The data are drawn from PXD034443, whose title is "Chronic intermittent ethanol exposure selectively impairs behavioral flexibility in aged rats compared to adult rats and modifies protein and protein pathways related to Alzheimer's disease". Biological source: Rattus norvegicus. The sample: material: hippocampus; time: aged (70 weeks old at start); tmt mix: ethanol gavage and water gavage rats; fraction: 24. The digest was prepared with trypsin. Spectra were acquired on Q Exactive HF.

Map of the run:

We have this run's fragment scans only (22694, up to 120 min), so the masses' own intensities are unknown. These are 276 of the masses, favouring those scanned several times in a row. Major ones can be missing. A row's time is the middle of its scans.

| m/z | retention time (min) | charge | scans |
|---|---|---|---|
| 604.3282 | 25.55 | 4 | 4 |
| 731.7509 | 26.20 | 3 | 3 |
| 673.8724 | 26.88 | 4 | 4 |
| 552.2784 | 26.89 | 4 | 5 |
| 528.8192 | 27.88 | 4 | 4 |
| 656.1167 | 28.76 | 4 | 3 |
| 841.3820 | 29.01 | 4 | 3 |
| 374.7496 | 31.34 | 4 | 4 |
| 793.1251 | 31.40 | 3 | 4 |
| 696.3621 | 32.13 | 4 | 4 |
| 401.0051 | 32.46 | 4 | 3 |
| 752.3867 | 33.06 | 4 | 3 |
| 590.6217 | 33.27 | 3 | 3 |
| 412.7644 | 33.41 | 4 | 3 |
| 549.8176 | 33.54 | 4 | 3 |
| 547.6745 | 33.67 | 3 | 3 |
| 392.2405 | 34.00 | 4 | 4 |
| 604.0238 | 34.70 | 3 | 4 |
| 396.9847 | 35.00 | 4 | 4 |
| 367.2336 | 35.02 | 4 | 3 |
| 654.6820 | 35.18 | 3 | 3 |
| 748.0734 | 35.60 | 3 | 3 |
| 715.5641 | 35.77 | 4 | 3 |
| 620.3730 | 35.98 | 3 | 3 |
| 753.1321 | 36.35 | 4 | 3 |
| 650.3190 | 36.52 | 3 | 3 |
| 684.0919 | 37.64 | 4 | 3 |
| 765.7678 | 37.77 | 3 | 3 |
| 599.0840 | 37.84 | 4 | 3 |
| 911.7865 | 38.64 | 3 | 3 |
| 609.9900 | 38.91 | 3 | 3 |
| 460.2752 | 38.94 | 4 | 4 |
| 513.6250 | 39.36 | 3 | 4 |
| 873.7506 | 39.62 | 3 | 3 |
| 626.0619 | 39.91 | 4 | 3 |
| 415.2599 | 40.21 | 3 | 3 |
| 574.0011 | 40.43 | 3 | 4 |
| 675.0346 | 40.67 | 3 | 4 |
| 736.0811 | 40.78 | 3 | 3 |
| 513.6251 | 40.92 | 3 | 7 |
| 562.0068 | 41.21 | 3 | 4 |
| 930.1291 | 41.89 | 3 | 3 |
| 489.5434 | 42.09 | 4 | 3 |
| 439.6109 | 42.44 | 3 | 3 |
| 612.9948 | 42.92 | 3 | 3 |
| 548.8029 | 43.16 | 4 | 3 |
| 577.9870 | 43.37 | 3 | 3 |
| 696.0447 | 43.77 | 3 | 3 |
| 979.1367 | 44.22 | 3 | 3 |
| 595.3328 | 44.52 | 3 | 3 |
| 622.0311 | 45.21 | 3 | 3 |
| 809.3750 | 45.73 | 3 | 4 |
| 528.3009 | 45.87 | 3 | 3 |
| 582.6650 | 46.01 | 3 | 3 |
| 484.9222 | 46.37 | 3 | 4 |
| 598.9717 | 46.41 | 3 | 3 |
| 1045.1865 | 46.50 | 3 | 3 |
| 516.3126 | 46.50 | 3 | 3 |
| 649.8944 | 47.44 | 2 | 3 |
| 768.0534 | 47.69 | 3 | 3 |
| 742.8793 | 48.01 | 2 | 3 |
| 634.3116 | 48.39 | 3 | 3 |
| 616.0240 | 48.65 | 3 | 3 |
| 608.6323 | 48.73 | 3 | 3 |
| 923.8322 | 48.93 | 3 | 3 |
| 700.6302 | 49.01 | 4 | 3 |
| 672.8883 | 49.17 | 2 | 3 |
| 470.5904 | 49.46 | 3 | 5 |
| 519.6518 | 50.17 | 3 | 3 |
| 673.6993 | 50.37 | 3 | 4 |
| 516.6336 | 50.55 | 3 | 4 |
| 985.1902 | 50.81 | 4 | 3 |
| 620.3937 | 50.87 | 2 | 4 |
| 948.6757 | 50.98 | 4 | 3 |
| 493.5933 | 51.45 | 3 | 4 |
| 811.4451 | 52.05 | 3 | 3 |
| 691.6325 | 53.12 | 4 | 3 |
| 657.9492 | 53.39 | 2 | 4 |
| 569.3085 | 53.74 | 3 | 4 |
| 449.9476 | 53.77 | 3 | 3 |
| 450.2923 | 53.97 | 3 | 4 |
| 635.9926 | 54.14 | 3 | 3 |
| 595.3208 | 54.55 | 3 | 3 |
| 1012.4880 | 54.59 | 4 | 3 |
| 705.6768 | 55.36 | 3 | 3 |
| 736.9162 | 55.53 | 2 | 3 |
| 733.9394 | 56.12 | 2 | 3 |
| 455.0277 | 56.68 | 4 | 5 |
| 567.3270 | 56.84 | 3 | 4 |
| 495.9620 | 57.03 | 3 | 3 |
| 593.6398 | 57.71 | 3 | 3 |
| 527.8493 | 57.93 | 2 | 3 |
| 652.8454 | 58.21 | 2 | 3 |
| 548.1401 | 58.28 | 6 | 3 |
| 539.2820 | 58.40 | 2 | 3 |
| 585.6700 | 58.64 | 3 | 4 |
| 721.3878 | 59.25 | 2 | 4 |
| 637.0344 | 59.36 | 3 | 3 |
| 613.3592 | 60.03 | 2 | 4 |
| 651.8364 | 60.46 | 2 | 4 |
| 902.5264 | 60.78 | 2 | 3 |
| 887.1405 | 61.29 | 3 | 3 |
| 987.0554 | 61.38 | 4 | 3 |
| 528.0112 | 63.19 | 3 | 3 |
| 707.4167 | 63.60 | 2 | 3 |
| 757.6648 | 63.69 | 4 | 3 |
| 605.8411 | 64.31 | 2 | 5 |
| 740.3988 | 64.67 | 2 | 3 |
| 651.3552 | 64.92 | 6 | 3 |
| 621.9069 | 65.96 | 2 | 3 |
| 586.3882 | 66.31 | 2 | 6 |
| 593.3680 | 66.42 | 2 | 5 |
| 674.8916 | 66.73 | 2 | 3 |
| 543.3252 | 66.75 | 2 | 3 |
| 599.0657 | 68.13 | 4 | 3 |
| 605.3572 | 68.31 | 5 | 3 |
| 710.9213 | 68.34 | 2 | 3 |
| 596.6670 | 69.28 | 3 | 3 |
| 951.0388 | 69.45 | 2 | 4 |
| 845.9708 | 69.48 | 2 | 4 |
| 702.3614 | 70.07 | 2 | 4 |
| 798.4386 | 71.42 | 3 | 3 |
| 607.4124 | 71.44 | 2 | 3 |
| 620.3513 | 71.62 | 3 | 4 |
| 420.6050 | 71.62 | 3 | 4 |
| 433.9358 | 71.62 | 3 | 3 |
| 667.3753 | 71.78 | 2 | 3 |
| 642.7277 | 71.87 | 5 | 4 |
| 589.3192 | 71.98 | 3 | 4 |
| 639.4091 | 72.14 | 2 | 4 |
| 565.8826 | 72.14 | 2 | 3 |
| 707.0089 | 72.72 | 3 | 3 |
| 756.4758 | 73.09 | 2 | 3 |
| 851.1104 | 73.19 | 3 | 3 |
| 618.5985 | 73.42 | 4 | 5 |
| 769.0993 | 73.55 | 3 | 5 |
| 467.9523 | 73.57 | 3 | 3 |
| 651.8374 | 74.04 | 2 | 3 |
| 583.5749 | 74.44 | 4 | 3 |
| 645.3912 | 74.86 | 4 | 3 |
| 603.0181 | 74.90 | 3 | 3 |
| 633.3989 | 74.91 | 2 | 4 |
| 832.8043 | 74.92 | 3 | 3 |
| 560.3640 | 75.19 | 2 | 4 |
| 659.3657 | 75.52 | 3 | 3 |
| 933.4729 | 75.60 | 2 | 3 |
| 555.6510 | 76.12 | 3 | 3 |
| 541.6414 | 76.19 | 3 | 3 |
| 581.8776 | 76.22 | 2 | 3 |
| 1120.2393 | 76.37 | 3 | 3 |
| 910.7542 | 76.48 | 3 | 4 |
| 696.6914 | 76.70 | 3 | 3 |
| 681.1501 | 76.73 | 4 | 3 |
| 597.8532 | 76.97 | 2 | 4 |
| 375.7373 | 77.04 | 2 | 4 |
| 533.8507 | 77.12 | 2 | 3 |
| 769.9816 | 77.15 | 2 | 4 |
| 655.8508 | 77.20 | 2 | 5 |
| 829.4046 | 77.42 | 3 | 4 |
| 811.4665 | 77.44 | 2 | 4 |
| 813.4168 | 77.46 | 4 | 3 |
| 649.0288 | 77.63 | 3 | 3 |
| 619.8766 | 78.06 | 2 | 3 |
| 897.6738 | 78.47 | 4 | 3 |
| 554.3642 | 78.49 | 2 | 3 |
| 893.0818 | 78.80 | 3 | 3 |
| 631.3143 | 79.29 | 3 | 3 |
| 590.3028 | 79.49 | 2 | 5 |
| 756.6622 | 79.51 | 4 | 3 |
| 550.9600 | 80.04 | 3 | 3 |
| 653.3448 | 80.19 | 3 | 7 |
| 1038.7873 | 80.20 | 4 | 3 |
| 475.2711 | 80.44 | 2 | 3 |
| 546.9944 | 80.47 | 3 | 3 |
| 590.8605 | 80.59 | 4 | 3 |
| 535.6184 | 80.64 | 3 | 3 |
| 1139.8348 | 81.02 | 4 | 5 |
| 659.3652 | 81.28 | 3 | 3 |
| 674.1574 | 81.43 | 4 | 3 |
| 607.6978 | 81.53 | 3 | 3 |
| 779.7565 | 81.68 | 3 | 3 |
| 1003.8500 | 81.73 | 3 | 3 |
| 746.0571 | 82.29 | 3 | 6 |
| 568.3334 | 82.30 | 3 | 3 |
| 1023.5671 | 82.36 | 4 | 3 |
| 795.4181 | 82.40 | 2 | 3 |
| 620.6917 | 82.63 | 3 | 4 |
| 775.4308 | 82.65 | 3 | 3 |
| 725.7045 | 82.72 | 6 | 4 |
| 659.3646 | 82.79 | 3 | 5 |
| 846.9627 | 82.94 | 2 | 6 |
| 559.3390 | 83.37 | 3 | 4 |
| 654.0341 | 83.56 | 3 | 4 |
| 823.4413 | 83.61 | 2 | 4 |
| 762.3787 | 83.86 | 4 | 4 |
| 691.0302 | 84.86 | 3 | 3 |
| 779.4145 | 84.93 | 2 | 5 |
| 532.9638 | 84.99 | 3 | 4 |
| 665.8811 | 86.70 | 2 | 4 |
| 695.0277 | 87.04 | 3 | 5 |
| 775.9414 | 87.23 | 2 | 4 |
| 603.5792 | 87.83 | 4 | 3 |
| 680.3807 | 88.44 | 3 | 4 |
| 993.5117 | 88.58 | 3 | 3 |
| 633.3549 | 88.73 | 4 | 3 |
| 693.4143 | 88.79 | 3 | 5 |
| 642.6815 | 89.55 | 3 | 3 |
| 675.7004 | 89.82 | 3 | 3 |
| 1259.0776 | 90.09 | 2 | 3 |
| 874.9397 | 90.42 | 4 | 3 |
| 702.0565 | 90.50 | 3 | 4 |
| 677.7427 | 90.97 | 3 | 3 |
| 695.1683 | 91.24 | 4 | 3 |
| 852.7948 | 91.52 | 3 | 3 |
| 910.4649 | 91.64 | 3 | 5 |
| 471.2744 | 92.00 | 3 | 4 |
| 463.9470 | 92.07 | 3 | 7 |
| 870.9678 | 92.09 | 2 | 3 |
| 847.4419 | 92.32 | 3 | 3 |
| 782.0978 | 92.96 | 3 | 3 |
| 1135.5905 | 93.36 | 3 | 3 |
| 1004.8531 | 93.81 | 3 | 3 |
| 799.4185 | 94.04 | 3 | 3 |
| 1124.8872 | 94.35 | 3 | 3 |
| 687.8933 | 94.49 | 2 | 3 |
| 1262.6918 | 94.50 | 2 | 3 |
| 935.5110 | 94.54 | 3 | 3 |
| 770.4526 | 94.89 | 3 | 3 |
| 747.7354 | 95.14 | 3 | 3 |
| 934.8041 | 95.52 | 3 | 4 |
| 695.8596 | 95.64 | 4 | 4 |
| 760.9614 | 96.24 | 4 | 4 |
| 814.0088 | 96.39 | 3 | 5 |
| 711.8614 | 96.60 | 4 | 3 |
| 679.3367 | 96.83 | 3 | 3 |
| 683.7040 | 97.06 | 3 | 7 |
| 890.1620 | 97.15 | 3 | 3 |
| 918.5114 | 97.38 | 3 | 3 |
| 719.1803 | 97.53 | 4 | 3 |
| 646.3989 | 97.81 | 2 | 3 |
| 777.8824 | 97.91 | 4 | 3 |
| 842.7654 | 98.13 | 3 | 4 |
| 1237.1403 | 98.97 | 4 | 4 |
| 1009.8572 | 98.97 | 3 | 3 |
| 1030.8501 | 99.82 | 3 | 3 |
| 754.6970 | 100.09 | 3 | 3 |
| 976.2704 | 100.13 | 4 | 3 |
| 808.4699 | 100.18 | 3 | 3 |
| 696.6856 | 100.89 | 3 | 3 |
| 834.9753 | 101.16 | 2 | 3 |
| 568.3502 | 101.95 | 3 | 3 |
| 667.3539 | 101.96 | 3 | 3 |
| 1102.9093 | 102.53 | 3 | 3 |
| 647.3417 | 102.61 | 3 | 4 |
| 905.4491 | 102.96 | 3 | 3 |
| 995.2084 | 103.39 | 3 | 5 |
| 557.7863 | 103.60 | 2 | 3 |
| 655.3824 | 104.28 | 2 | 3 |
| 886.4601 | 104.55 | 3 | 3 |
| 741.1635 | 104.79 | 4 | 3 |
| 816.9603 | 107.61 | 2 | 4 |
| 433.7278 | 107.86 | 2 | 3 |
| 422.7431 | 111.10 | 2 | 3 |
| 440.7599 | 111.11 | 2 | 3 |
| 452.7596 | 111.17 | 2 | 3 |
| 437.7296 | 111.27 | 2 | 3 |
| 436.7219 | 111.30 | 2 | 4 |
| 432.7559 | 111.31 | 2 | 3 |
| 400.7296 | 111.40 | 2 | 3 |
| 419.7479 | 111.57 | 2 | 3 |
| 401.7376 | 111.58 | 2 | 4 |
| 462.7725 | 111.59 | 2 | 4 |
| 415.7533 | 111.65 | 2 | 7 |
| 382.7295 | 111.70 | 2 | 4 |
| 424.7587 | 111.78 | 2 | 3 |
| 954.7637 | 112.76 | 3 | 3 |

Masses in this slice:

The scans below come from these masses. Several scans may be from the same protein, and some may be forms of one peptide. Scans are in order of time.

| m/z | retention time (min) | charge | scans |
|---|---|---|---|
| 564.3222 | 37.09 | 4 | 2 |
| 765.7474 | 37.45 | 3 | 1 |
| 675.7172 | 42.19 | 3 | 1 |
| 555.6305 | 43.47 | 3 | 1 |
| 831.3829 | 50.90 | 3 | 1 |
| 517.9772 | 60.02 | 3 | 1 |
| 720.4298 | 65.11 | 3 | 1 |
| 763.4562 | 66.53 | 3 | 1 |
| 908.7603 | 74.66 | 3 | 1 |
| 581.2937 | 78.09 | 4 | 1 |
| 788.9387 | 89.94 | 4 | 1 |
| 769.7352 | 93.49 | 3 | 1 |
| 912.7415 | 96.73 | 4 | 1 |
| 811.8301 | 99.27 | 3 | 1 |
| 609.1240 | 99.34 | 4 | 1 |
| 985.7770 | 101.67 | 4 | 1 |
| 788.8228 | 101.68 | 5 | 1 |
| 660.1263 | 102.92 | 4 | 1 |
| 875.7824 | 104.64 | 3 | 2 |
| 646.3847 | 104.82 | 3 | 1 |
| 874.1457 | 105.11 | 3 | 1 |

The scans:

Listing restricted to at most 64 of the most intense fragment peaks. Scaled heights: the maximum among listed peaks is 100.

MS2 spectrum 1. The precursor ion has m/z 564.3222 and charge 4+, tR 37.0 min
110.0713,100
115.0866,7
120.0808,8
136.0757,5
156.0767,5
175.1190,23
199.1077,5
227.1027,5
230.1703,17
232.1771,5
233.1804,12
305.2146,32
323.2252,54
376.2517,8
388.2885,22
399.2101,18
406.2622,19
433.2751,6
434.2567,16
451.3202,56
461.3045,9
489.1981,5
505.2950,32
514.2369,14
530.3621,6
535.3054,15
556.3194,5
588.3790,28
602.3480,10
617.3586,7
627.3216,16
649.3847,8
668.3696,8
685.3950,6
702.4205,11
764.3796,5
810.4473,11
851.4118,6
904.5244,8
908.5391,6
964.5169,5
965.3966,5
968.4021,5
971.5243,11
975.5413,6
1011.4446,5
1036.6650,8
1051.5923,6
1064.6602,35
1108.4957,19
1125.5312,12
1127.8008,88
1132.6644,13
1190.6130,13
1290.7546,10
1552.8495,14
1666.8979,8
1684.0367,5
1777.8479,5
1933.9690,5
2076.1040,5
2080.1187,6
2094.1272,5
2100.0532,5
Assigned peaks:
451.3202 y1
588.3790 y2
702.4205 y3
964.5169 y5
1190.6130 y7
434.2567 b1
535.3054 b2
1064.6602 b4
1290.7546 b6
1552.8495 b8
1666.8979 b9
685.3950 y3-NH3
406.2622 a1
1036.6650 a4
489.1981 int(PEFN(+0.98))
110.0713 H immonium
120.0808 F immonium
305.2146 cleaved tag
Candidate sequences:
* (+304.21)-ETPK(+304.21)PEFN(+0.98)NHK(+304.21) - probable

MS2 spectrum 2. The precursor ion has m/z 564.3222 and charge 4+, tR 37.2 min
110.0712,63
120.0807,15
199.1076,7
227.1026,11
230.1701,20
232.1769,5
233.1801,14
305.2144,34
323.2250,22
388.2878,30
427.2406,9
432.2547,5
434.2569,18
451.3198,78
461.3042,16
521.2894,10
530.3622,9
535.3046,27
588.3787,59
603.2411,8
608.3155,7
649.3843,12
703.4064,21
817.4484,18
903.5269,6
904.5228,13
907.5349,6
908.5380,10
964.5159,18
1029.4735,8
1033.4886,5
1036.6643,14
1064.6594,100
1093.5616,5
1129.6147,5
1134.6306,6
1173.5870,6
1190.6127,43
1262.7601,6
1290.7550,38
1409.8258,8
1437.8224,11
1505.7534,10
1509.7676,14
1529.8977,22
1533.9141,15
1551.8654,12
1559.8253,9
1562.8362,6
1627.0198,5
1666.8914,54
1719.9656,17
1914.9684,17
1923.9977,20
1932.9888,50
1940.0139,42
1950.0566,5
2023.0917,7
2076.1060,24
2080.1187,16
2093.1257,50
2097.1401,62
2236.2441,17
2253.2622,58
The same precursor as scan 1 and at about the same time. A modification may sit on another residue here, which would move the fragments between the two sites. The peaks in common include that scan's b2, b4, b6, b9, y1, y2, y5 and y7.
Assigned peaks:
451.3198 y1
588.3787 y2
703.4064 y3
817.4484 y4
964.5159 y5
1093.5616 y6
1190.6127 y7
1719.9656 y9
434.2569 b1
535.3046 b2
1064.6594 b4
1290.7550 b6
1437.8224 b7
1551.8654 b8
1666.8914 b9
1173.5870 y7-NH3
1036.6643 a4
1262.7601 a6
1409.8258 a7
199.1076 int(TP)
227.1026 int(PE)
530.3622 int(PK(+304.21))
603.2411 int(PEFNN(+0.98))
903.5269 int(PK(+304.21)PEF)
110.0712 H immonium
120.0807 F immonium
305.2144 cleaved tag
Candidate sequences:
* (+304.21)-ETPK(+304.21)PEFNN(+0.98)HK(+304.21) - confident

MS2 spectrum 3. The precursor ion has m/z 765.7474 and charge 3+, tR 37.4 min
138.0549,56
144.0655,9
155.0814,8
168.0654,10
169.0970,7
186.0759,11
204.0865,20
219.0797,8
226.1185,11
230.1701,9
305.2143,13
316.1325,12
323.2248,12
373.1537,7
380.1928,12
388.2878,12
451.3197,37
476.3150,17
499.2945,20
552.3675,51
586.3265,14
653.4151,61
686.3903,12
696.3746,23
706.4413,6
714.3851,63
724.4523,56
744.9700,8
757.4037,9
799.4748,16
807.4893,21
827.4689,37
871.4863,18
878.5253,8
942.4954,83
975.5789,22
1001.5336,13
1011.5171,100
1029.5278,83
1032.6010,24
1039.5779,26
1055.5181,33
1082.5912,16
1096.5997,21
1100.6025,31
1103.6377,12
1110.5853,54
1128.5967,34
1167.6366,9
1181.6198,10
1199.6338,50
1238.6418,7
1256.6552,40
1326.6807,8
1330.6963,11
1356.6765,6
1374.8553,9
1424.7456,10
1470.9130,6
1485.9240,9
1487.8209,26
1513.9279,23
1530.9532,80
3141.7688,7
Assigned peaks:
451.3197 y1
552.3675 y2
653.4151 y3
724.4523 y4
871.4863 y5
1039.5779 y7
1096.5997 y8
1167.6366 y9
499.2945 b2
586.3265 b3
714.3851 b4
827.4689 b5
942.4954 b6
1029.5278 b7
1128.5967 b8
1199.6338 b9
1256.6552 b10
1424.7456 b12
706.4413 y4-H2O
807.4893 y5-CH4SO
878.5253 y6-CH4SO
975.5789 y7-CH4SO
1032.6010 y8-CH4SO
1103.6377 y9-CH4SO
696.3746 b4-H2O
1011.5171 b7-H2O
1110.5853 b8-H2O
1181.6198 b9-H2O
1238.6418 b10-H2O
686.3903 a4
799.4748 a5
1001.5336 a7
1100.6025 a8
155.0814 int(GP)
169.0970 int(PA)
219.0797 int(AM(+15.99))
226.1185 int(AGP)
316.1325 int(PAM(+15.99))
373.1537 int(GPAM(+15.99))
305.2143 cleaved tag
Candidate sequences:
* (+304.21)-GHSQIDSVAGPAM(+15.99)ATTK(+304.21) - confident

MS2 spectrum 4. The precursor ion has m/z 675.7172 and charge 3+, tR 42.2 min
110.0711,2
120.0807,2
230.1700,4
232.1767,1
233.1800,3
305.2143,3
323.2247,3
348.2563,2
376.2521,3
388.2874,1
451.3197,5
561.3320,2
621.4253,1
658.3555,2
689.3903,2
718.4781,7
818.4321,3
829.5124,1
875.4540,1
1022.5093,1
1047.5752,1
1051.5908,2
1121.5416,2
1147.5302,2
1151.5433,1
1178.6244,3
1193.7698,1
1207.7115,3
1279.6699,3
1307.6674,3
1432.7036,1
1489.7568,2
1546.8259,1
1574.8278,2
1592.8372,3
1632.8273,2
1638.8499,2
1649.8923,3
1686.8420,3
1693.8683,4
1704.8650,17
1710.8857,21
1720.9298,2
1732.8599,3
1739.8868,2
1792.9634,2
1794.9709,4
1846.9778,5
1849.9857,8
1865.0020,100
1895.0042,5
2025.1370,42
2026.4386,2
Assigned peaks:
451.3197 y1
621.4253 y3
718.4781 y4
1207.7115 y8
1649.8923 y12
376.2521 b1
561.3320 b3
689.3903 b4
818.4321 b5
875.4540 b6
1178.6244 b8
1307.6674 b9
1574.8278 b12
829.5124 y5-H2O
348.2563 a1
1279.6699 a9
1546.8259 a12
2025.1370 precursor
120.0807 F immonium
305.2143 cleaved tag
Candidate sequences:
* (+304.21)-AGQQEGFREPGLK(+304.21) - probable

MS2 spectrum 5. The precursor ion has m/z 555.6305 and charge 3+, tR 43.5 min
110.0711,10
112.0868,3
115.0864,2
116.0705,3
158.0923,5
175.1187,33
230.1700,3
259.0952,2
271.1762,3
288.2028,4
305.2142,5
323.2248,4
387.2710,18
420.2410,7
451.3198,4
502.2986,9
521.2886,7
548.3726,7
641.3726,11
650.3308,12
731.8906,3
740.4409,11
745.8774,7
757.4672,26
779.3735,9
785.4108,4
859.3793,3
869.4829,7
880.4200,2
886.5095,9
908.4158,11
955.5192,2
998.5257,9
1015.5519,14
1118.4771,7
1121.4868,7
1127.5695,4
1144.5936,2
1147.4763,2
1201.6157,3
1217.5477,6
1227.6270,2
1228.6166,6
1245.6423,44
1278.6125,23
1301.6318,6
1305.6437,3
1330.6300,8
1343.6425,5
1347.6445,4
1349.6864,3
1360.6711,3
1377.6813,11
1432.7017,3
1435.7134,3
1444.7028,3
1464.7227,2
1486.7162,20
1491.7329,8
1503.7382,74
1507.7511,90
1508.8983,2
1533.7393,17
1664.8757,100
Assigned peaks:
175.1187 y1
288.2028 y2
387.2710 y3
502.2986 y4
757.4672 y6
886.5095 y7
1015.5519 y8
1144.5936 y9
1245.6423 y10
420.2410 b1
521.2886 b2
650.3308 b3
779.3735 b4
908.4158 b5
1278.6125 b8
1377.6813 b9
158.0923 y1-NH3
271.1762 y2-NH3
641.3726 y5-NH3
740.4409 y6-NH3
869.4829 y7-NH3
998.5257 y8-NH3
1127.5695 y9-NH3
1227.6270 y10-H2O
1228.6166 y10-NH3
880.4200 a5
1349.6864 a9
1664.8757 precursor
112.0868 R-NH3 immonium
305.2142 cleaved tag
Candidate sequences:
* (+304.21)-DTEEEVRDVIR - confident

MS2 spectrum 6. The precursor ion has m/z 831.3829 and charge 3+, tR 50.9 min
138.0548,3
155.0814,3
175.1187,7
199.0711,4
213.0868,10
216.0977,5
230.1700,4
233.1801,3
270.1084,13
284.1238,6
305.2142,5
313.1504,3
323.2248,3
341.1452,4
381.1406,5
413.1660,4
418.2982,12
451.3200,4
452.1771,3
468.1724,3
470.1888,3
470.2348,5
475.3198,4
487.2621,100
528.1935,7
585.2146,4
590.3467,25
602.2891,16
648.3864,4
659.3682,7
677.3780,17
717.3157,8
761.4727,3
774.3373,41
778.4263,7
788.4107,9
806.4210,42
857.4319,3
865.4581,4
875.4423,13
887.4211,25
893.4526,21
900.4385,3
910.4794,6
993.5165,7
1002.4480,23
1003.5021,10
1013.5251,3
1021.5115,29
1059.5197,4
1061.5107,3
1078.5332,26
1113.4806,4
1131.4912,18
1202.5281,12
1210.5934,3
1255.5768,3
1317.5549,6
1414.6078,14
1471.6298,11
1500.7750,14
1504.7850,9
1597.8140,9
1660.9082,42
Assigned peaks:
175.1187 y1
487.2621 y4
602.2891 y5
717.3157 y6
774.3373 y7
887.4211 y8
1002.4480 y9
1131.4912 y10
1202.5281 y11
1317.5549 y12
1414.6078 y13
1471.6298 y14
418.2982 b1
475.3198 b2
590.3467 b3
677.3780 b4
806.4210 b5
893.4526 b6
1021.5115 b7
1078.5332 b8
470.2348 y4-NH3
1113.4806 y10-H2O
659.3682 b4-H2O
788.4107 b5-H2O
875.4423 b6-H2O
1003.5021 b7-H2O
1061.5107 b8-NH3
778.4263 a5
865.4581 a6
993.5165 a7
155.0814 int(GP)
213.0868 int(PD)
216.0977 int(SQ)
270.1084 int(GPD)
284.1238 int(PDA)
313.1504 int(PSQ)
341.1452 int(GPDA)
413.1660 int(PDAE)
528.1935 int(PDAED)
305.2142 cleaved tag
Candidate sequences:
* (+304.21)-LGDSESQGPDAEDLGDDPSQR - confident

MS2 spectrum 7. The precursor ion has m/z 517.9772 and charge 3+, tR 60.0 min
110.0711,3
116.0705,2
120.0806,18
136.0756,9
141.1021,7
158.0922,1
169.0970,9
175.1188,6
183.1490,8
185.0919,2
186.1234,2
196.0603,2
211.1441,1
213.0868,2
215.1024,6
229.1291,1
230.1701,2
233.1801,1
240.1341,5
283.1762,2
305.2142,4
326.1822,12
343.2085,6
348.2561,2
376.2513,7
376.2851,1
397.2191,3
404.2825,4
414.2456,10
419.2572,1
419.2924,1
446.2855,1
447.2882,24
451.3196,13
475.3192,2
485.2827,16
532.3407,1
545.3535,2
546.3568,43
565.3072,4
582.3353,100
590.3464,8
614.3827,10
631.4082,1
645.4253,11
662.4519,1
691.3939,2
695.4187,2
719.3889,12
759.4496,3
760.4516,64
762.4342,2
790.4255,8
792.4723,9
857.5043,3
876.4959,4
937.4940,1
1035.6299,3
Assigned peaks:
175.1188 y1
343.2085 y3
414.2456 y4
485.2827 y5
582.3353 y6
695.4187 y7
792.4723 y8
376.2513 b1
447.2882 b2
546.3568 b3
645.4253 b4
760.4516 b5
857.5043 b6
158.0922 y1-NH3
229.1291 y2-NH3
326.1822 y3-NH3
397.2191 y4-NH3
565.3072 y6-NH3
348.2561 a1
419.2924 a2
141.1021 int(PA-CO)
169.0970 int(PA)
183.1490 int(PI-CO)
185.0919 int(DP-CO)
211.1441 int(PI)
213.0868 int(DP)
215.1024 int(VD)
240.1341 int(PAA)
305.2142 cleaved tag
Candidate sequences:
* (+304.21)-AAVVDPIPAAPAR - confident

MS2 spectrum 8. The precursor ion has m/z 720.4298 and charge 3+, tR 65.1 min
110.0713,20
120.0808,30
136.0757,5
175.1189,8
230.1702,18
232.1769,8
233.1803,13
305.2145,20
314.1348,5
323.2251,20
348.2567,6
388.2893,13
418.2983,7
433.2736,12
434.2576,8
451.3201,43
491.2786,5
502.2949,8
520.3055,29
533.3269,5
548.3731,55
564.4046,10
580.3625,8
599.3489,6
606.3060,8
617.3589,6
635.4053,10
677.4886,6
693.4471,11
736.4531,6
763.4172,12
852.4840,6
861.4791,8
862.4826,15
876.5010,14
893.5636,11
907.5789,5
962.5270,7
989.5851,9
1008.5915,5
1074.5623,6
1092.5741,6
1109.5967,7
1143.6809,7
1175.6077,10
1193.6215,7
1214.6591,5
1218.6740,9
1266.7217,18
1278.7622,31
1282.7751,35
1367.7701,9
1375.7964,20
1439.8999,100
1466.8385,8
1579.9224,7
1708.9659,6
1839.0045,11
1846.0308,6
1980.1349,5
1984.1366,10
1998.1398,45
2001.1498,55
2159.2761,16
Assigned peaks: none
Candidate sequences: no reliable match

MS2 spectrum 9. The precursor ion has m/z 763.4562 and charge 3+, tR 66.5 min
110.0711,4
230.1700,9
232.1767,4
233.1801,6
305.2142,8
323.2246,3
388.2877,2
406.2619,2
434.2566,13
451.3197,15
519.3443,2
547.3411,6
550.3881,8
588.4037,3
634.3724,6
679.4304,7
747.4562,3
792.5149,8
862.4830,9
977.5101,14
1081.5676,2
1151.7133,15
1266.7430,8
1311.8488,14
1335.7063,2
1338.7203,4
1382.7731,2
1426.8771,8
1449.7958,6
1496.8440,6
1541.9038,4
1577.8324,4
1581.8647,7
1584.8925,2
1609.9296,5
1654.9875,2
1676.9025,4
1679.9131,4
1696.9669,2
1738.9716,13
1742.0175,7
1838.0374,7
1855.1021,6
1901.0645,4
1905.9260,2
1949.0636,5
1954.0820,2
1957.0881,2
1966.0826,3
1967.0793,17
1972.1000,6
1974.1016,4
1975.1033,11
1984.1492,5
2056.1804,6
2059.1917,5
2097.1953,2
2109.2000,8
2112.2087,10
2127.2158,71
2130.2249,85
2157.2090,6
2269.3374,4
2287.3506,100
Assigned peaks:
451.3197 y1
550.3881 y2
679.4304 y3
792.5149 y4
1311.8488 y6
1426.8771 y7
1541.9038 y8
1654.9875 y9
1742.0175 y10
1855.1021 y11
434.2566 b1
547.3411 b2
634.3724 b3
747.4562 b4
862.4830 b5
977.5101 b6
1496.8440 b8
1609.9296 b9
1738.9716 b10
1838.0374 b11
406.2619 a1
519.3443 a2
305.2142 cleaved tag
Candidate sequences:
* (+304.21)-EISIDDSK(+304.21)LEVK(+304.21) - confident

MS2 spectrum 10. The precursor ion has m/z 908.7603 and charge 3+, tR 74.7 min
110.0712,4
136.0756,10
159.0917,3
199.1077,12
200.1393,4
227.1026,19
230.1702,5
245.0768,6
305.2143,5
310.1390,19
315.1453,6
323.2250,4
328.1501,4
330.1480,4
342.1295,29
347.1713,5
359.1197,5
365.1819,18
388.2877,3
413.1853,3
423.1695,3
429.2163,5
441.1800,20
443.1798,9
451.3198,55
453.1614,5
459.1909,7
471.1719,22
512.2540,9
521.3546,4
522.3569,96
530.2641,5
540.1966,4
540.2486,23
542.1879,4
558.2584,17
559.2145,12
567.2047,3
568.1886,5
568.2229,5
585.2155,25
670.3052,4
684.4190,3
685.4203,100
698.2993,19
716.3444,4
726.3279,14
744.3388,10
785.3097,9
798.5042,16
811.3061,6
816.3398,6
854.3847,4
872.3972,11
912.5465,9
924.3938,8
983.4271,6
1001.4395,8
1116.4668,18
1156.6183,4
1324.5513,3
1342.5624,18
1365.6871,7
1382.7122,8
Assigned peaks:
451.3198 y1
522.3569 y2
685.4203 y3
798.5042 y4
912.5465 y5
1156.6183 y7
1382.7122 y9
227.1026 b2
328.1501 b3
459.1909 b4
558.2584 b5
744.3388 b6
872.3972 b7
1001.4395 b8
1116.4668 b9
1342.5624 b11
1365.6871 y9-NH3
310.1390 b3-H2O
441.1800 b4-H2O
540.2486 b5-H2O
726.3279 b6-H2O
854.3847 b7-H2O
983.4271 b8-H2O
1324.5513 b11-H2O
199.1077 a2
530.2641 a5
716.3444 a6
245.0768 int(ED)
315.1453 int(WQ)
330.1480 int(PTM)
342.1295 int(EDP)
359.1197 int(DEN)
429.2163 int(PTMV)
471.1719 int(EDPE)
559.2145 int(WQED)
568.2229 int(PEPED)
585.2155 int(PEDEN)
698.2993 int(PEDENL)
136.0756 Y immonium
159.0917 W immonium
305.2143 cleaved tag
Candidate sequences:
* EPTMVWQEDPEPEDENLYAK(+304.21) - confident

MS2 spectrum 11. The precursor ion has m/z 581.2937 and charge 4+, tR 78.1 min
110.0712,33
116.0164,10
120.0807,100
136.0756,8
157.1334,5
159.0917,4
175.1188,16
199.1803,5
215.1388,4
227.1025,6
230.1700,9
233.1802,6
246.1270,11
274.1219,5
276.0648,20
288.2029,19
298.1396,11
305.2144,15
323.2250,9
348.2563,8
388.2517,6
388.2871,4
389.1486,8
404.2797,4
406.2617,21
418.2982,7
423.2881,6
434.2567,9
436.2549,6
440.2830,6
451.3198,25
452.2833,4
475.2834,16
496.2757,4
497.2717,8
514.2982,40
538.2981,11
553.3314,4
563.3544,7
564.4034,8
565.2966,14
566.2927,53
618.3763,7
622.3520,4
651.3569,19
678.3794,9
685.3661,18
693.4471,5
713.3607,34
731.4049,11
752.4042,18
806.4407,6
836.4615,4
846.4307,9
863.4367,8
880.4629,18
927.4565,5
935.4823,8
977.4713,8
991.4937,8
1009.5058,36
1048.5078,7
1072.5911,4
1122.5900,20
Assigned peaks:
175.1188 y1
288.2029 y2
514.2982 y4
651.3569 y5
752.4042 y6
880.4629 y7
1009.5058 y8
1122.5900 y9
406.2617 b1
566.2927 b2
713.3607 b3
927.4565 b5
497.2717 y4-NH3
863.4367 y7-NH3
991.4937 y8-H2O
538.2981 a2
685.3661 a3
227.1025 int(PE)
246.1270 int(C(+57.02)L-CO)
274.1219 int(C(+57.02)L)
276.0648 int(DC(+57.02))
389.1486 int(DC(+57.02)L)
110.0712 H immonium
120.0807 F immonium
305.2144 cleaved tag
Candidate sequences:
* (+304.21)-TC(+57.02)FVDC(+57.02)LIEQTHPEIR - confident

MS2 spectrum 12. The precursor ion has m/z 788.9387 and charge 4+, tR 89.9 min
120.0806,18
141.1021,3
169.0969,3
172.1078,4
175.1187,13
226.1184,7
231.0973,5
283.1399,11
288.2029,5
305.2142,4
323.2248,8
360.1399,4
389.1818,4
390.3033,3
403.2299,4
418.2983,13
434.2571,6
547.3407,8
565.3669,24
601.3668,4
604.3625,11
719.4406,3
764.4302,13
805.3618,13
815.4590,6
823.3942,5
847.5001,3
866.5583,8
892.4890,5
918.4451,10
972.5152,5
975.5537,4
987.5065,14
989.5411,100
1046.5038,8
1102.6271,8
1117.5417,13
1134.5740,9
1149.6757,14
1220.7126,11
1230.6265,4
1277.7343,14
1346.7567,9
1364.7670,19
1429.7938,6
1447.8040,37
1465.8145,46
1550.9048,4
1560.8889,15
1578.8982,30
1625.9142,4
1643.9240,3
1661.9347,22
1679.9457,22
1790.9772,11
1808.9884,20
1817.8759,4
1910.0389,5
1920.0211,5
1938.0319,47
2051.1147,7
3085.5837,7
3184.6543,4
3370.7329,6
Assigned peaks:
175.1187 y1
288.2029 y2
601.3668 y5
764.4302 y6
892.4890 y7
989.5411 y8
1102.6271 y9
866.5583 b2
1149.6757 b5
1220.7126 b6
1277.7343 b7
1364.7670 b8
1465.8145 b9
1578.8982 b10
1679.9457 b11
1808.9884 b12
1938.0319 b13
2051.1147 b14
972.5152 y8-NH3
1346.7567 b8-H2O
1447.8040 b9-H2O
1560.8889 b10-H2O
1661.9347 b11-H2O
1790.9772 b12-H2O
1920.0211 b13-H2O
1550.9048 a10
1910.0389 a13
226.1184 int(PQ)
231.0973 int(TE)
360.1399 int(TEE)
389.1818 int(PQY)
305.2142 cleaved tag
Candidate sequences:
* (+304.21)-K(+304.21)EPGEAGSTITEELIPQYLAELR - confident

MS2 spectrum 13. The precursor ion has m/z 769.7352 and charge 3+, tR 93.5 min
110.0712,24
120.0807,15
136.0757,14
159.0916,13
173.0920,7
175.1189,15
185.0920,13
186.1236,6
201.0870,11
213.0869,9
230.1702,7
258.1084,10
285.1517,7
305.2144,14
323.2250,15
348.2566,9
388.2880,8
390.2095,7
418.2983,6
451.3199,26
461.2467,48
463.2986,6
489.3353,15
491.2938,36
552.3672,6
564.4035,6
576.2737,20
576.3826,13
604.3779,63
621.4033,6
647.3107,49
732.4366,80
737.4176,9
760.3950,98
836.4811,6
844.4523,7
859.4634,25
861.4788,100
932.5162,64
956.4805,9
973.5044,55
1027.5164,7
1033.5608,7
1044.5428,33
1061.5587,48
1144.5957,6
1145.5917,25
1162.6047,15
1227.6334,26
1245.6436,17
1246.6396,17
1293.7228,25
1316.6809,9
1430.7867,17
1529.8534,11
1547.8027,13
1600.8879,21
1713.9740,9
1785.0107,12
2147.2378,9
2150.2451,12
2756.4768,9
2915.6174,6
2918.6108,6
Assigned peaks:
175.1189 y1
390.2095 y3
461.2467 y4
576.2737 y5
647.3107 y6
760.3950 y7
859.4634 y8
973.5044 y9
1044.5428 y10
1145.5917 y11
1246.6396 y12
491.2938 b1
604.3779 b2
732.4366 b3
861.4788 b4
932.5162 b5
1061.5587 b6
1162.6047 b7
1547.8027 b11
956.4805 y9-NH3
1027.5164 y10-NH3
844.4523 b4-NH3
1144.5957 b7-H2O
1245.6436 b8-H2O
1316.6809 b9-H2O
463.2986 a1
576.3826 a2
1033.5608 a6
173.0920 int(TA)
201.0870 int(EA)
258.1084 int(QE)
159.0916 W immonium
305.2144 cleaved tag
Candidate sequences:
* (+304.21)-WLQEAETTANVLADASQR - confident

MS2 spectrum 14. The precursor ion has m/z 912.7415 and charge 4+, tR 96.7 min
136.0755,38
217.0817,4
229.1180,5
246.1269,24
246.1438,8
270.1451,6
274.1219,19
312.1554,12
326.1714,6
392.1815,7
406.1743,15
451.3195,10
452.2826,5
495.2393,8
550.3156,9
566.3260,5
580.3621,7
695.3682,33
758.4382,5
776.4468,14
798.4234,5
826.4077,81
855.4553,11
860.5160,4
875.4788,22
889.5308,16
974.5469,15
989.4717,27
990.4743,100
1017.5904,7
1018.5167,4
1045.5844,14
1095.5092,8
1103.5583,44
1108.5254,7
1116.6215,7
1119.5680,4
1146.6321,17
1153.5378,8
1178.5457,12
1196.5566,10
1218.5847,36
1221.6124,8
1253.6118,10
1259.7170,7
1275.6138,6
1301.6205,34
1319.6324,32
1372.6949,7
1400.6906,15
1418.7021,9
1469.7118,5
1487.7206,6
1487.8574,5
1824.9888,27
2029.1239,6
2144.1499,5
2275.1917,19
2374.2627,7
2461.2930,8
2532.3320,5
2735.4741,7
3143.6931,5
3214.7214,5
Assigned peaks:
451.3195 y1
580.3621 y2
2029.1239 y15
2144.1499 y16
2275.1917 y17
2374.2627 y18
2461.2930 y19
2532.3320 y20
550.3156 b3
875.4788 b6
974.5469 b7
1045.5844 b8
1116.6215 b9
1017.5904 a8
Candidate sequences:
* (+304.21)-GSTPLDVAAASVMDNNELALALREPDLEK(+304.21) - probable

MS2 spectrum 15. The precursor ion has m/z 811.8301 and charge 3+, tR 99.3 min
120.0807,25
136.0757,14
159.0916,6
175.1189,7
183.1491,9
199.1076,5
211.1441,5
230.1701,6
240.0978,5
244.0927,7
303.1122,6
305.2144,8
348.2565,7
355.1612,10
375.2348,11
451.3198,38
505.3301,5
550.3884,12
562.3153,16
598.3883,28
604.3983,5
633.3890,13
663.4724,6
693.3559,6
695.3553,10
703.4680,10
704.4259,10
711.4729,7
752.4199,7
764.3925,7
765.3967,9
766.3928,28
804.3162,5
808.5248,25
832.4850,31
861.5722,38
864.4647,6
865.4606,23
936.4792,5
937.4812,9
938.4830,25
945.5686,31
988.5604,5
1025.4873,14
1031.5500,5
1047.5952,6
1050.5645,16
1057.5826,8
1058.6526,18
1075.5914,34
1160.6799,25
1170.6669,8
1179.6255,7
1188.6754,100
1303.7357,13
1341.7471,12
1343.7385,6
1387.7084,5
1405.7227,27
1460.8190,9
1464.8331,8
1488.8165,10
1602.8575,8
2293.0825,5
Assigned peaks:
451.3198 y1
550.3884 y2
663.4724 y3
861.5722 y5
505.3301 b2
633.3890 b3
704.4259 b4
832.4850 b5
945.5686 b6
1058.6526 b7
1303.7357 b9
1343.7385 b10-NH3
303.1122 int(NMG)
305.2144 cleaved tag
Candidate sequences:
* (+304.21)-SLQAQLINMGVIPTLVK(+304.21) - confident

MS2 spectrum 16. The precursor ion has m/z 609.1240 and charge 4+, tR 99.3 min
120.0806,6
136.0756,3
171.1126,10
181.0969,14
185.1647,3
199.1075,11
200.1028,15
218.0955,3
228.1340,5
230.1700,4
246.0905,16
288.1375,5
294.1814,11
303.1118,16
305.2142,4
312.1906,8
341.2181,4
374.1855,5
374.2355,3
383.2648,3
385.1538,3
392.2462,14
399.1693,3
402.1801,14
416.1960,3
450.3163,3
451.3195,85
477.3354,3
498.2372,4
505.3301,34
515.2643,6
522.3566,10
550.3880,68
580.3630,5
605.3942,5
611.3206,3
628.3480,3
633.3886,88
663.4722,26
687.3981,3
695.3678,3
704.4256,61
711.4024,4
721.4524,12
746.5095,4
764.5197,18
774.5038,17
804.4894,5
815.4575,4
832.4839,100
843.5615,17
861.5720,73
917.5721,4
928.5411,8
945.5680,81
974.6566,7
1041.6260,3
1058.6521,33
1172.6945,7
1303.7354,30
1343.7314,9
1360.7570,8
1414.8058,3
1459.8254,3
Same neutral mass as scan 15, at another charge and at about the same time. Shared peaks include that scan's b5, b6, b7, b9, y1, y2, y3 and y5.
Assigned peaks:
451.3195 y1
550.3880 y2
663.4722 y3
764.5197 y4
861.5720 y5
974.6566 y6
392.2462 b1
505.3301 b2
633.3886 b3
704.4256 b4
832.4839 b5
945.5680 b6
1058.6521 b7
1172.6945 b8
1303.7354 b9
1360.7570 b10
1459.8254 b11
746.5095 y4-H2O
843.5615 y5-H2O
687.3981 b4-NH3
815.4575 b5-NH3
928.5411 b6-NH3
1041.6260 b7-NH3
1343.7314 b10-NH3
477.3354 a2
605.3942 a3
804.4894 a5
917.5721 a6
171.1126 int(PT-CO)
181.0969 int(PT-H2O)
199.1075 int(PT)
200.1028 int(QA)
218.0955 int(NM-CO)
228.1340 int(IN)
246.0905 int(NM)
288.1375 int(MGV)
294.1814 int(IPT-H2O)
303.1118 int(NMG)
312.1906 int(IPT)
341.2181 int(LIN)
402.1801 int(NMGV)
416.1960 int(INMG)
305.2142 cleaved tag
Candidate sequences:
* (+304.21)-SLQAQLINMGVIPTLVK(+304.21) - confident

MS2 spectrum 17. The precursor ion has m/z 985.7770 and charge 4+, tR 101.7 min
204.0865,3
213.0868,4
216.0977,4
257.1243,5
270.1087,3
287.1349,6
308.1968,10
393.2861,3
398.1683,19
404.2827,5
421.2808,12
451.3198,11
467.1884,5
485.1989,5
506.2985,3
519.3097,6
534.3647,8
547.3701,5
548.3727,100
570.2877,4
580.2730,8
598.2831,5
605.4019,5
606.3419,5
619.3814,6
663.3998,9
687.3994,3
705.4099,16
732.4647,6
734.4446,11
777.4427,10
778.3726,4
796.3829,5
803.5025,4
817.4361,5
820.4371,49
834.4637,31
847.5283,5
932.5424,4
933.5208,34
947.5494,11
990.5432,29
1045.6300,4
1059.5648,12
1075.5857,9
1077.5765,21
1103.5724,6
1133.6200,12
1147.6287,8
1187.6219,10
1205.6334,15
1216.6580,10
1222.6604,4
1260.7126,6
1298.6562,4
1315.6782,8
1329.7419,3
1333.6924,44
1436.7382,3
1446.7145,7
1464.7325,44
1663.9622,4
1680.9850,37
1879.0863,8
Assigned peaks:
451.3198 y1
548.3727 y2
663.3998 y3
777.4427 y4
834.4637 y5
947.5494 y6
1147.6287 y8
1260.7126 y9
687.3994 y10^2
1680.9850 y13
1879.0863 y15
404.2827 b1
519.3097 b2
606.3419 b3
705.4099 b4
820.4371 b5
933.5208 b6
990.5432 b7
1077.5765 b8
1205.6334 b9
1333.6924 b10
1464.7325 b11
817.4361 y5-NH3
1663.9622 y13-NH3
1059.5648 b8-H2O
1187.6219 b9-H2O
1315.6782 b10-H2O
1446.7145 b11-H2O
1436.7382 a11
213.0868 int(PD)
216.0977 int(SQ)
257.1243 int(QQ)
270.1087 int(PDG)
308.1968 int(PPI)
398.1683 int(PDGQ)
421.2808 int(PPII)
485.1989 int(PDGQS)
506.2985 int(PTPPI)
534.3647 int(PPIIL)
598.2831 int(PDGQSL)
605.4019 int(PPIILA)
619.3814 int(PTPPII)
Candidate sequences:
* (+304.21)-VDSVDLGSQQMPDGQSLPTPPIILAELGNDPK(+304.21) - confident

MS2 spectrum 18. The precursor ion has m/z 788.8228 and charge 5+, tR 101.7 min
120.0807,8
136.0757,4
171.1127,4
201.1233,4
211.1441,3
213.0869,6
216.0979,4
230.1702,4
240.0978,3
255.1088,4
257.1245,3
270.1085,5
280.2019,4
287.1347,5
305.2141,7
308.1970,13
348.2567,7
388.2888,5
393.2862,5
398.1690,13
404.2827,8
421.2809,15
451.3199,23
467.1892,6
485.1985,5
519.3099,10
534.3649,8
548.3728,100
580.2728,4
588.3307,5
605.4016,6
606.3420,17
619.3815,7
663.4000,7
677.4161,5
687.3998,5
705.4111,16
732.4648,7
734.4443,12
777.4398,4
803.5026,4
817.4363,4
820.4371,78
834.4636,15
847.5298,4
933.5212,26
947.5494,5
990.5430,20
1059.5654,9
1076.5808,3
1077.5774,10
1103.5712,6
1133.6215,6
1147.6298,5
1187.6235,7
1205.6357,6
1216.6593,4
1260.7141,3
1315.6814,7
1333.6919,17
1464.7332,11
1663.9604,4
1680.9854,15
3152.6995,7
The same neutral mass as scan 17, at another charge and at about the same time. Recurring here: that scan's y3, y4, y5, y6, y8, y9, y10^2 and y13.
Assigned peaks:
451.3199 y1
548.3728 y2
663.4000 y3
777.4398 y4
834.4636 y5
947.5494 y6
1147.6298 y8
1260.7141 y9
687.3998 y10^2
1680.9854 y13
404.2827 b1
519.3099 b2
606.3420 b3
705.4111 b4
820.4371 b5
933.5212 b6
990.5430 b7
1077.5774 b8
1205.6357 b9
1333.6919 b10
1464.7332 b11
817.4363 y5-NH3
1663.9604 y13-NH3
588.3307 b3-H2O
1059.5654 b8-H2O
1187.6235 b9-H2O
1315.6814 b10-H2O
677.4161 a4
171.1127 int(LG)
201.1233 int(SL)
211.1441 int(LP)
213.0869 int(PD)
216.0979 int(SQ)
257.1245 int(QQ)
270.1085 int(PDG)
308.1970 int(PPI)
398.1690 int(PDGQ)
421.2809 int(PPII)
485.1985 int(PDGQS)
534.3649 int(PPIIL)
605.4016 int(PPIILA)
619.3815 int(PTPPII)
305.2141 cleaved tag
Candidate sequences:
* (+304.21)-VDSVDLGSQQMPDGQSLPTPPIILAELGNDPK(+304.21) - confident

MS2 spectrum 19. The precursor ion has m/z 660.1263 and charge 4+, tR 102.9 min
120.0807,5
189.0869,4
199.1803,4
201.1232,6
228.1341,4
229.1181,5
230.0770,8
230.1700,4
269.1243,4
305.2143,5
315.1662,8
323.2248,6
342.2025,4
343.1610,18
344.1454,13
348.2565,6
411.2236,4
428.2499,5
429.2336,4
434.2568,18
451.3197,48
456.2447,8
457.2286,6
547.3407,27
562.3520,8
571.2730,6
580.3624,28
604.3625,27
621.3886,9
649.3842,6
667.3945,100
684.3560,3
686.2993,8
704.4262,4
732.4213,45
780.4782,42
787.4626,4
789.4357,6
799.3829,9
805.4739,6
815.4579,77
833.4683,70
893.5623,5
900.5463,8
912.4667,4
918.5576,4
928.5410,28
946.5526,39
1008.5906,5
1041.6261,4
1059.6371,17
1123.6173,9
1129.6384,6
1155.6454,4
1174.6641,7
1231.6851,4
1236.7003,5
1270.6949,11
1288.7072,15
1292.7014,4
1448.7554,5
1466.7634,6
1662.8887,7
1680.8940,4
Assigned peaks:
451.3197 y1
580.3624 y2
667.3945 y3
780.4782 y4
893.5623 y5
1008.5906 y6
1123.6173 y7
1236.7003 y8
434.2568 b1
547.3407 b2
604.3625 b3
732.4213 b4
833.4683 b5
946.5526 b6
1059.6371 b7
1174.6641 b8
1231.6851 b9
1288.7072 b10
562.3520 y2-H2O
649.3842 y3-H2O
815.4579 b5-H2O
928.5410 b6-H2O
1041.6261 b7-H2O
1270.6949 b10-H2O
704.4262 a4
805.4739 a5
918.5576 a6
201.1232 int(IS)
228.1341 int(GGI)
229.1181 int(ID)
230.0770 int(DGG)
342.2025 int(LID)
343.1610 int(IDGG)
344.1454 int(LDD)
429.2336 int(DIIS)
457.2286 int(ILDD)
305.2143 cleaved tag
Candidate sequences:
* (+304.21)-ELGQTLIDGGILDDIISEK(+304.21) - confident

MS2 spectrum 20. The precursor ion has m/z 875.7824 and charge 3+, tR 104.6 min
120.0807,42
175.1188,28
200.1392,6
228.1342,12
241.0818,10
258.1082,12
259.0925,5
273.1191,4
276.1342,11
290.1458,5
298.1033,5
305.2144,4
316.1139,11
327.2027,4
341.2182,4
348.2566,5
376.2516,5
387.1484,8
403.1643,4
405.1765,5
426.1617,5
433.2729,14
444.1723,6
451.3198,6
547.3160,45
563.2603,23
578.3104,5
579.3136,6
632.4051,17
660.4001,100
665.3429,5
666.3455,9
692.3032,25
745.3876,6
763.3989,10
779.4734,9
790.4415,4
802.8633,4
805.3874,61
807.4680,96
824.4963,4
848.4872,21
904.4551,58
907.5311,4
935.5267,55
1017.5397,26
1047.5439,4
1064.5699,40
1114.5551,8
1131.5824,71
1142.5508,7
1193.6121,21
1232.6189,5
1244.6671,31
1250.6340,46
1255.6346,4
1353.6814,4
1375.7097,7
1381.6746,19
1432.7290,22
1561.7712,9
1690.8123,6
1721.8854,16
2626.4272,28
Assigned peaks:
175.1188 y1
290.1458 y2
563.2603 y4
692.3032 y5
805.3874 y6
904.4551 y7
1017.5397 y8
1131.5824 y9
1244.6671 y10
1375.7097 y11
1432.7290 y12
1561.7712 y13
1690.8123 y14
433.2729 b1
547.3160 b2
660.4001 b3
807.4680 b4
935.5267 b5
1064.5699 b6
1193.6121 b7
1250.6340 b8
1381.6746 b9
1721.8854 b12
273.1191 y2-NH3
1114.5551 y9-NH3
790.4415 b4-NH3
1047.5439 b6-NH3
1232.6189 b8-H2O
632.4051 a3
779.4734 a4
907.5311 a5
1353.6814 a9
200.1392 int(NL-CO)
228.1342 int(NL)
241.0818 int(EE-H2O)
258.1082 int(QE)
259.0925 int(EE)
276.1342 int(FQ)
298.1033 int(EEG-H2O)
316.1139 int(EEG)
327.2027 int(NLV)
341.2182 int(INL)
387.1484 int(QEE)
403.1643 int(LEC(+57.02))
405.1765 int(FQE)
444.1723 int(QEEG)
120.0807 F immonium
305.2144 cleaved tag
Candidate sequences:
* (+304.21)-QNLFQEEGMINLVLEC(+57.02)IDR - confident

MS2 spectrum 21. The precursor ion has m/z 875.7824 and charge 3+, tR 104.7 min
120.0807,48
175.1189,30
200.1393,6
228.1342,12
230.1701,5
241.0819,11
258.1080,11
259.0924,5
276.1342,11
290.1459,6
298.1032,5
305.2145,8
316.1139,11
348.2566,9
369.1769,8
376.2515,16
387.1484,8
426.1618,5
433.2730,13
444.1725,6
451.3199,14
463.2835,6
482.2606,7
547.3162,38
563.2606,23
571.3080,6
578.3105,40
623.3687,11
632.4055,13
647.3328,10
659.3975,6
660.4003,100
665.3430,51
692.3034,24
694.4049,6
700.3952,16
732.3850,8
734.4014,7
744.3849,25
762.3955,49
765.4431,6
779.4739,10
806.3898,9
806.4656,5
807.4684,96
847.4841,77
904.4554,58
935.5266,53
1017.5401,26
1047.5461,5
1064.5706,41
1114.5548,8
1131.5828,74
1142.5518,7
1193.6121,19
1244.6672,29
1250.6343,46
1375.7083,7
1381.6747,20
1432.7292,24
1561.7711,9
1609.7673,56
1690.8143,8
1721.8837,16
The same precursor as scan 20 and at about the same time. The peaks in common include that scan's y7, y8, y9, y10, y11, y12, y13 and y14.
Assigned peaks:
175.1189 y1
290.1459 y2
563.2606 y4
692.3034 y5
904.4554 y7
1017.5401 y8
1131.5828 y9
1244.6672 y10
1375.7083 y11
1432.7292 y12
1561.7711 y13
1690.8143 y14
433.2730 b1
547.3162 b2
660.4003 b3
807.4684 b4
935.5266 b5
1064.5706 b6
1193.6121 b7
1250.6343 b8
1381.6747 b9
1721.8837 b12
1114.5548 y9-NH3
1047.5461 b6-NH3
632.4055 a3
779.4739 a4
200.1393 int(NL-CO)
228.1342 int(NL)
241.0819 int(EE-H2O)
258.1080 int(QE)
259.0924 int(EE)
276.1342 int(FQ)
298.1032 int(EEG-H2O)
316.1139 int(EEG)
387.1484 int(QEE)
444.1725 int(QEEG)
120.0807 F immonium
305.2145 cleaved tag
Candidate sequences:
* (+304.21)-QNLFQEEGMINLVLEC(+57.02)IDR - confident

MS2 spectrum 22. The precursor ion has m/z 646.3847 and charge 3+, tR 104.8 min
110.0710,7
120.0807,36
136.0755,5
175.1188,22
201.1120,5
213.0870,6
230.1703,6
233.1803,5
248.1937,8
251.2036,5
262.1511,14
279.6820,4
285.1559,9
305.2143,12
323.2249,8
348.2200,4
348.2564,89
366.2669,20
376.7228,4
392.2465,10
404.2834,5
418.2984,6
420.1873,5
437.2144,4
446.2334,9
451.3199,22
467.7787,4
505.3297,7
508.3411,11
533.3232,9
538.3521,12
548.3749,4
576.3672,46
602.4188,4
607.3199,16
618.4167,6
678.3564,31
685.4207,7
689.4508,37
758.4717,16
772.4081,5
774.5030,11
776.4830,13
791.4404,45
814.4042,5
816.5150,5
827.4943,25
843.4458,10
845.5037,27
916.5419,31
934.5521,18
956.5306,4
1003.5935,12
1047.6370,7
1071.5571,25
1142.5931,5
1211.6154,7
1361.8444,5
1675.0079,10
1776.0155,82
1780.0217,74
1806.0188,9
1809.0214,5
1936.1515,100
Assigned peaks:
175.1188 y1
437.2144 y3
607.3199 y5
678.3564 y6
791.4404 y7
1003.5935 y9
404.2834 b1
505.3297 b2
576.3672 b3
689.4508 b4
776.4830 b5
934.5521 b7
1047.6370 b8
420.1873 y3-NH3
758.4717 b5-H2O
845.5037 b6-H2O
916.5419 b7-H2O
548.3749 a3
120.0807 F immonium
305.2143 cleaved tag
Candidate sequences:
* (+304.21)-VTAISSALVIAAVFDR - confident

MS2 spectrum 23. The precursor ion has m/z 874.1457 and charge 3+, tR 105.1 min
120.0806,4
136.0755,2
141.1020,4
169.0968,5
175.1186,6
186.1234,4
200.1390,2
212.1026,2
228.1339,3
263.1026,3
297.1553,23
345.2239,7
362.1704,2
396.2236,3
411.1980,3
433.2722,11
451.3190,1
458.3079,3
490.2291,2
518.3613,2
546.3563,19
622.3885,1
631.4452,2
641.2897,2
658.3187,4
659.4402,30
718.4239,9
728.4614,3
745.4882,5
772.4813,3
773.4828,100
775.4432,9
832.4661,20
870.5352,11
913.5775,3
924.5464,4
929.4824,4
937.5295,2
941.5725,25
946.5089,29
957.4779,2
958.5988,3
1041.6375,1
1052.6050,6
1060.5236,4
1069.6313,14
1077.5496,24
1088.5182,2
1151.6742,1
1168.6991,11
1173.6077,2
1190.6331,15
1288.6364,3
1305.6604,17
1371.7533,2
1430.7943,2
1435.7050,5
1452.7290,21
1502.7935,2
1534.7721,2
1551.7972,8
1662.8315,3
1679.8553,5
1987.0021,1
Assigned peaks:
175.1186 y1
345.2239 y3
458.3079 y4
718.4239 y6
775.4432 y7
832.4661 y8
946.5089 y9
1077.5496 y10
1190.6331 y11
1305.6604 y12
1452.7290 y13
1551.7972 y14
1679.8553 y15
433.2722 b1
546.3563 b2
659.4402 b3
773.4828 b4
870.5352 b5
941.5725 b6
1069.6313 b7
1168.6991 b8
1430.7943 b10
929.4824 y9-NH3
1060.5236 y10-NH3
1173.6077 y11-NH3
1288.6364 y12-NH3
1435.7050 y13-NH3
1534.7721 y14-NH3
1662.8315 y15-NH3
924.5464 b6-NH3
1052.6050 b7-NH3
1151.6742 b8-NH3
518.3613 a2
631.4452 a3
745.4882 a4
913.5775 a6
1041.6375 a7
141.1020 int(PA-CO)
169.0968 int(PA)
200.1390 int(LN-CO)
212.1026 int(NP)
228.1339 int(LN)
263.1026 int(FD)
297.1553 int(PAQ)
362.1704 int(VFD)
396.2236 int(LNPA)
411.1980 int(NPAQ)
490.2291 int(QVFD)
658.3187 int(PAQVFD)
120.0806 F immonium
136.0755 Y immonium
Candidate sequences:
* (+304.21)-QLLNPAQVFDLMNGGPYLGLR - confident

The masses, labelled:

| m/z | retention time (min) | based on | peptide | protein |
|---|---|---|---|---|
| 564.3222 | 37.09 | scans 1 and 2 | (+304.21)-ETPK(+304.21)PEFNN(+0.98)HK(+304.21) | Ryr2 |
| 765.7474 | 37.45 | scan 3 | (+304.21)-GHSQIDSVAGPAM(+15.99)ATTK(+304.21) | Dgkh |
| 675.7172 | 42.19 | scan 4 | (+304.21)-AGQQEGFREPGLK(+304.21) | Mia3 |
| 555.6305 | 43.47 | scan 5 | (+304.21)-DTEEEVRDVIR | Ryr2 |
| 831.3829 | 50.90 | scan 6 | (+304.21)-LGDSESQGPDAEDLGDDPSQR | Mia3 |
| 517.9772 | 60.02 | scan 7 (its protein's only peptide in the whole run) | (+304.21)-AAVVDPIPAAPAR | Atat1 (rests on one peptide) |
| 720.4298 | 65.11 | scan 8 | unassigned | - |
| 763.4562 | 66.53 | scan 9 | (+304.21)-EISIDDSK(+304.21)LEVK(+304.21) | Ryr2 |
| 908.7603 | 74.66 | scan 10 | EPTMVWQEDPEPEDENLYAK(+304.21) | Ndufb11 |
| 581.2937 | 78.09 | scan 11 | (+304.21)-TC(+57.02)FVDC(+57.02)LIEQTHPEIR | Eftud2 |
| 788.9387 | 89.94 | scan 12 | (+304.21)-K(+304.21)EPGEAGSTITEELIPQYLAELR | Tubulin-specific chaperone D (A6HLP7) |
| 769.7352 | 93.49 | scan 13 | (+304.21)-WLQEAETTANVLADASQR | Utrn |
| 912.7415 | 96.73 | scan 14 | (+304.21)-GSTPLDVAAASVMDNNELALALREPDLEK(+304.21) | Ryr2 |
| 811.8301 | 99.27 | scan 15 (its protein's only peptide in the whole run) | (+304.21)-SLQAQLINMGVIPTLVK(+304.21) | Rap1gds1 (rests on one peptide) |
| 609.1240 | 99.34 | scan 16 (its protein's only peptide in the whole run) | (+304.21)-SLQAQLINMGVIPTLVK(+304.21) | Rap1gds1 (rests on one peptide) |
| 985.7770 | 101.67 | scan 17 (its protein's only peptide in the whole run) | (+304.21)-VDSVDLGSQQMPDGQSLPTPPIILAELGNDPK(+304.21) | Cndp1 (rests on one peptide) |
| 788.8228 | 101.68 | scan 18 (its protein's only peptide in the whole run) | (+304.21)-VDSVDLGSQQMPDGQSLPTPPIILAELGNDPK(+304.21) | Cndp1 (rests on one peptide) |
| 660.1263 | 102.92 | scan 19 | (+304.21)-ELGQTLIDGGILDDIISEK(+304.21) | Utrn |
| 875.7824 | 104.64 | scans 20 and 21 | (+304.21)-QNLFQEEGMINLVLEC(+57.02)IDR | Ryr2 |
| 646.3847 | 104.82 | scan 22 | (+304.21)-VTAISSALVIAAVFDR | Tubulin-specific chaperone D (A6HLP7) |
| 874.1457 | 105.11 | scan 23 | (+304.21)-QLLNPAQVFDLMNGGPYLGLR | Dgkh |

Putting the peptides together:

- Scans 1, 2, 5, 9, 14, 20 and 21: 5 peptides of Ryanodine receptor 2 (Ryr2, B0LPN4). These scans cover residues 479-497, 1357-1367, 1861-1872, 2228-2256 and 3492-3502 of its 4955 residues.
- Scans 3 and 23: 2 peptides of Diacylglycerol kinase (Dgkh, D3ZSZ6). These scans cover residues 546-566 and 878-894 of its 1404 residues.
- Scans 4 and 6: 2 peptides of MIA SH3 domain ER export factor 3 (Mia3, A0ABK0LMS4). These scans cover residues 594-606 and 873-893 of its 1968 residues.
- Scans 12 and 22: 2 peptides of Tubulin-specific chaperone D (rCG_35584, A6HLP7). These scans cover residues 489-504 and 720-742 of its 1172 residues.
- Scans 13 and 19: 2 peptides of Utrophin (Utrn, G3V7L1). These scans cover residues 1292-1310 and 2445-2462 of its 3419 residues.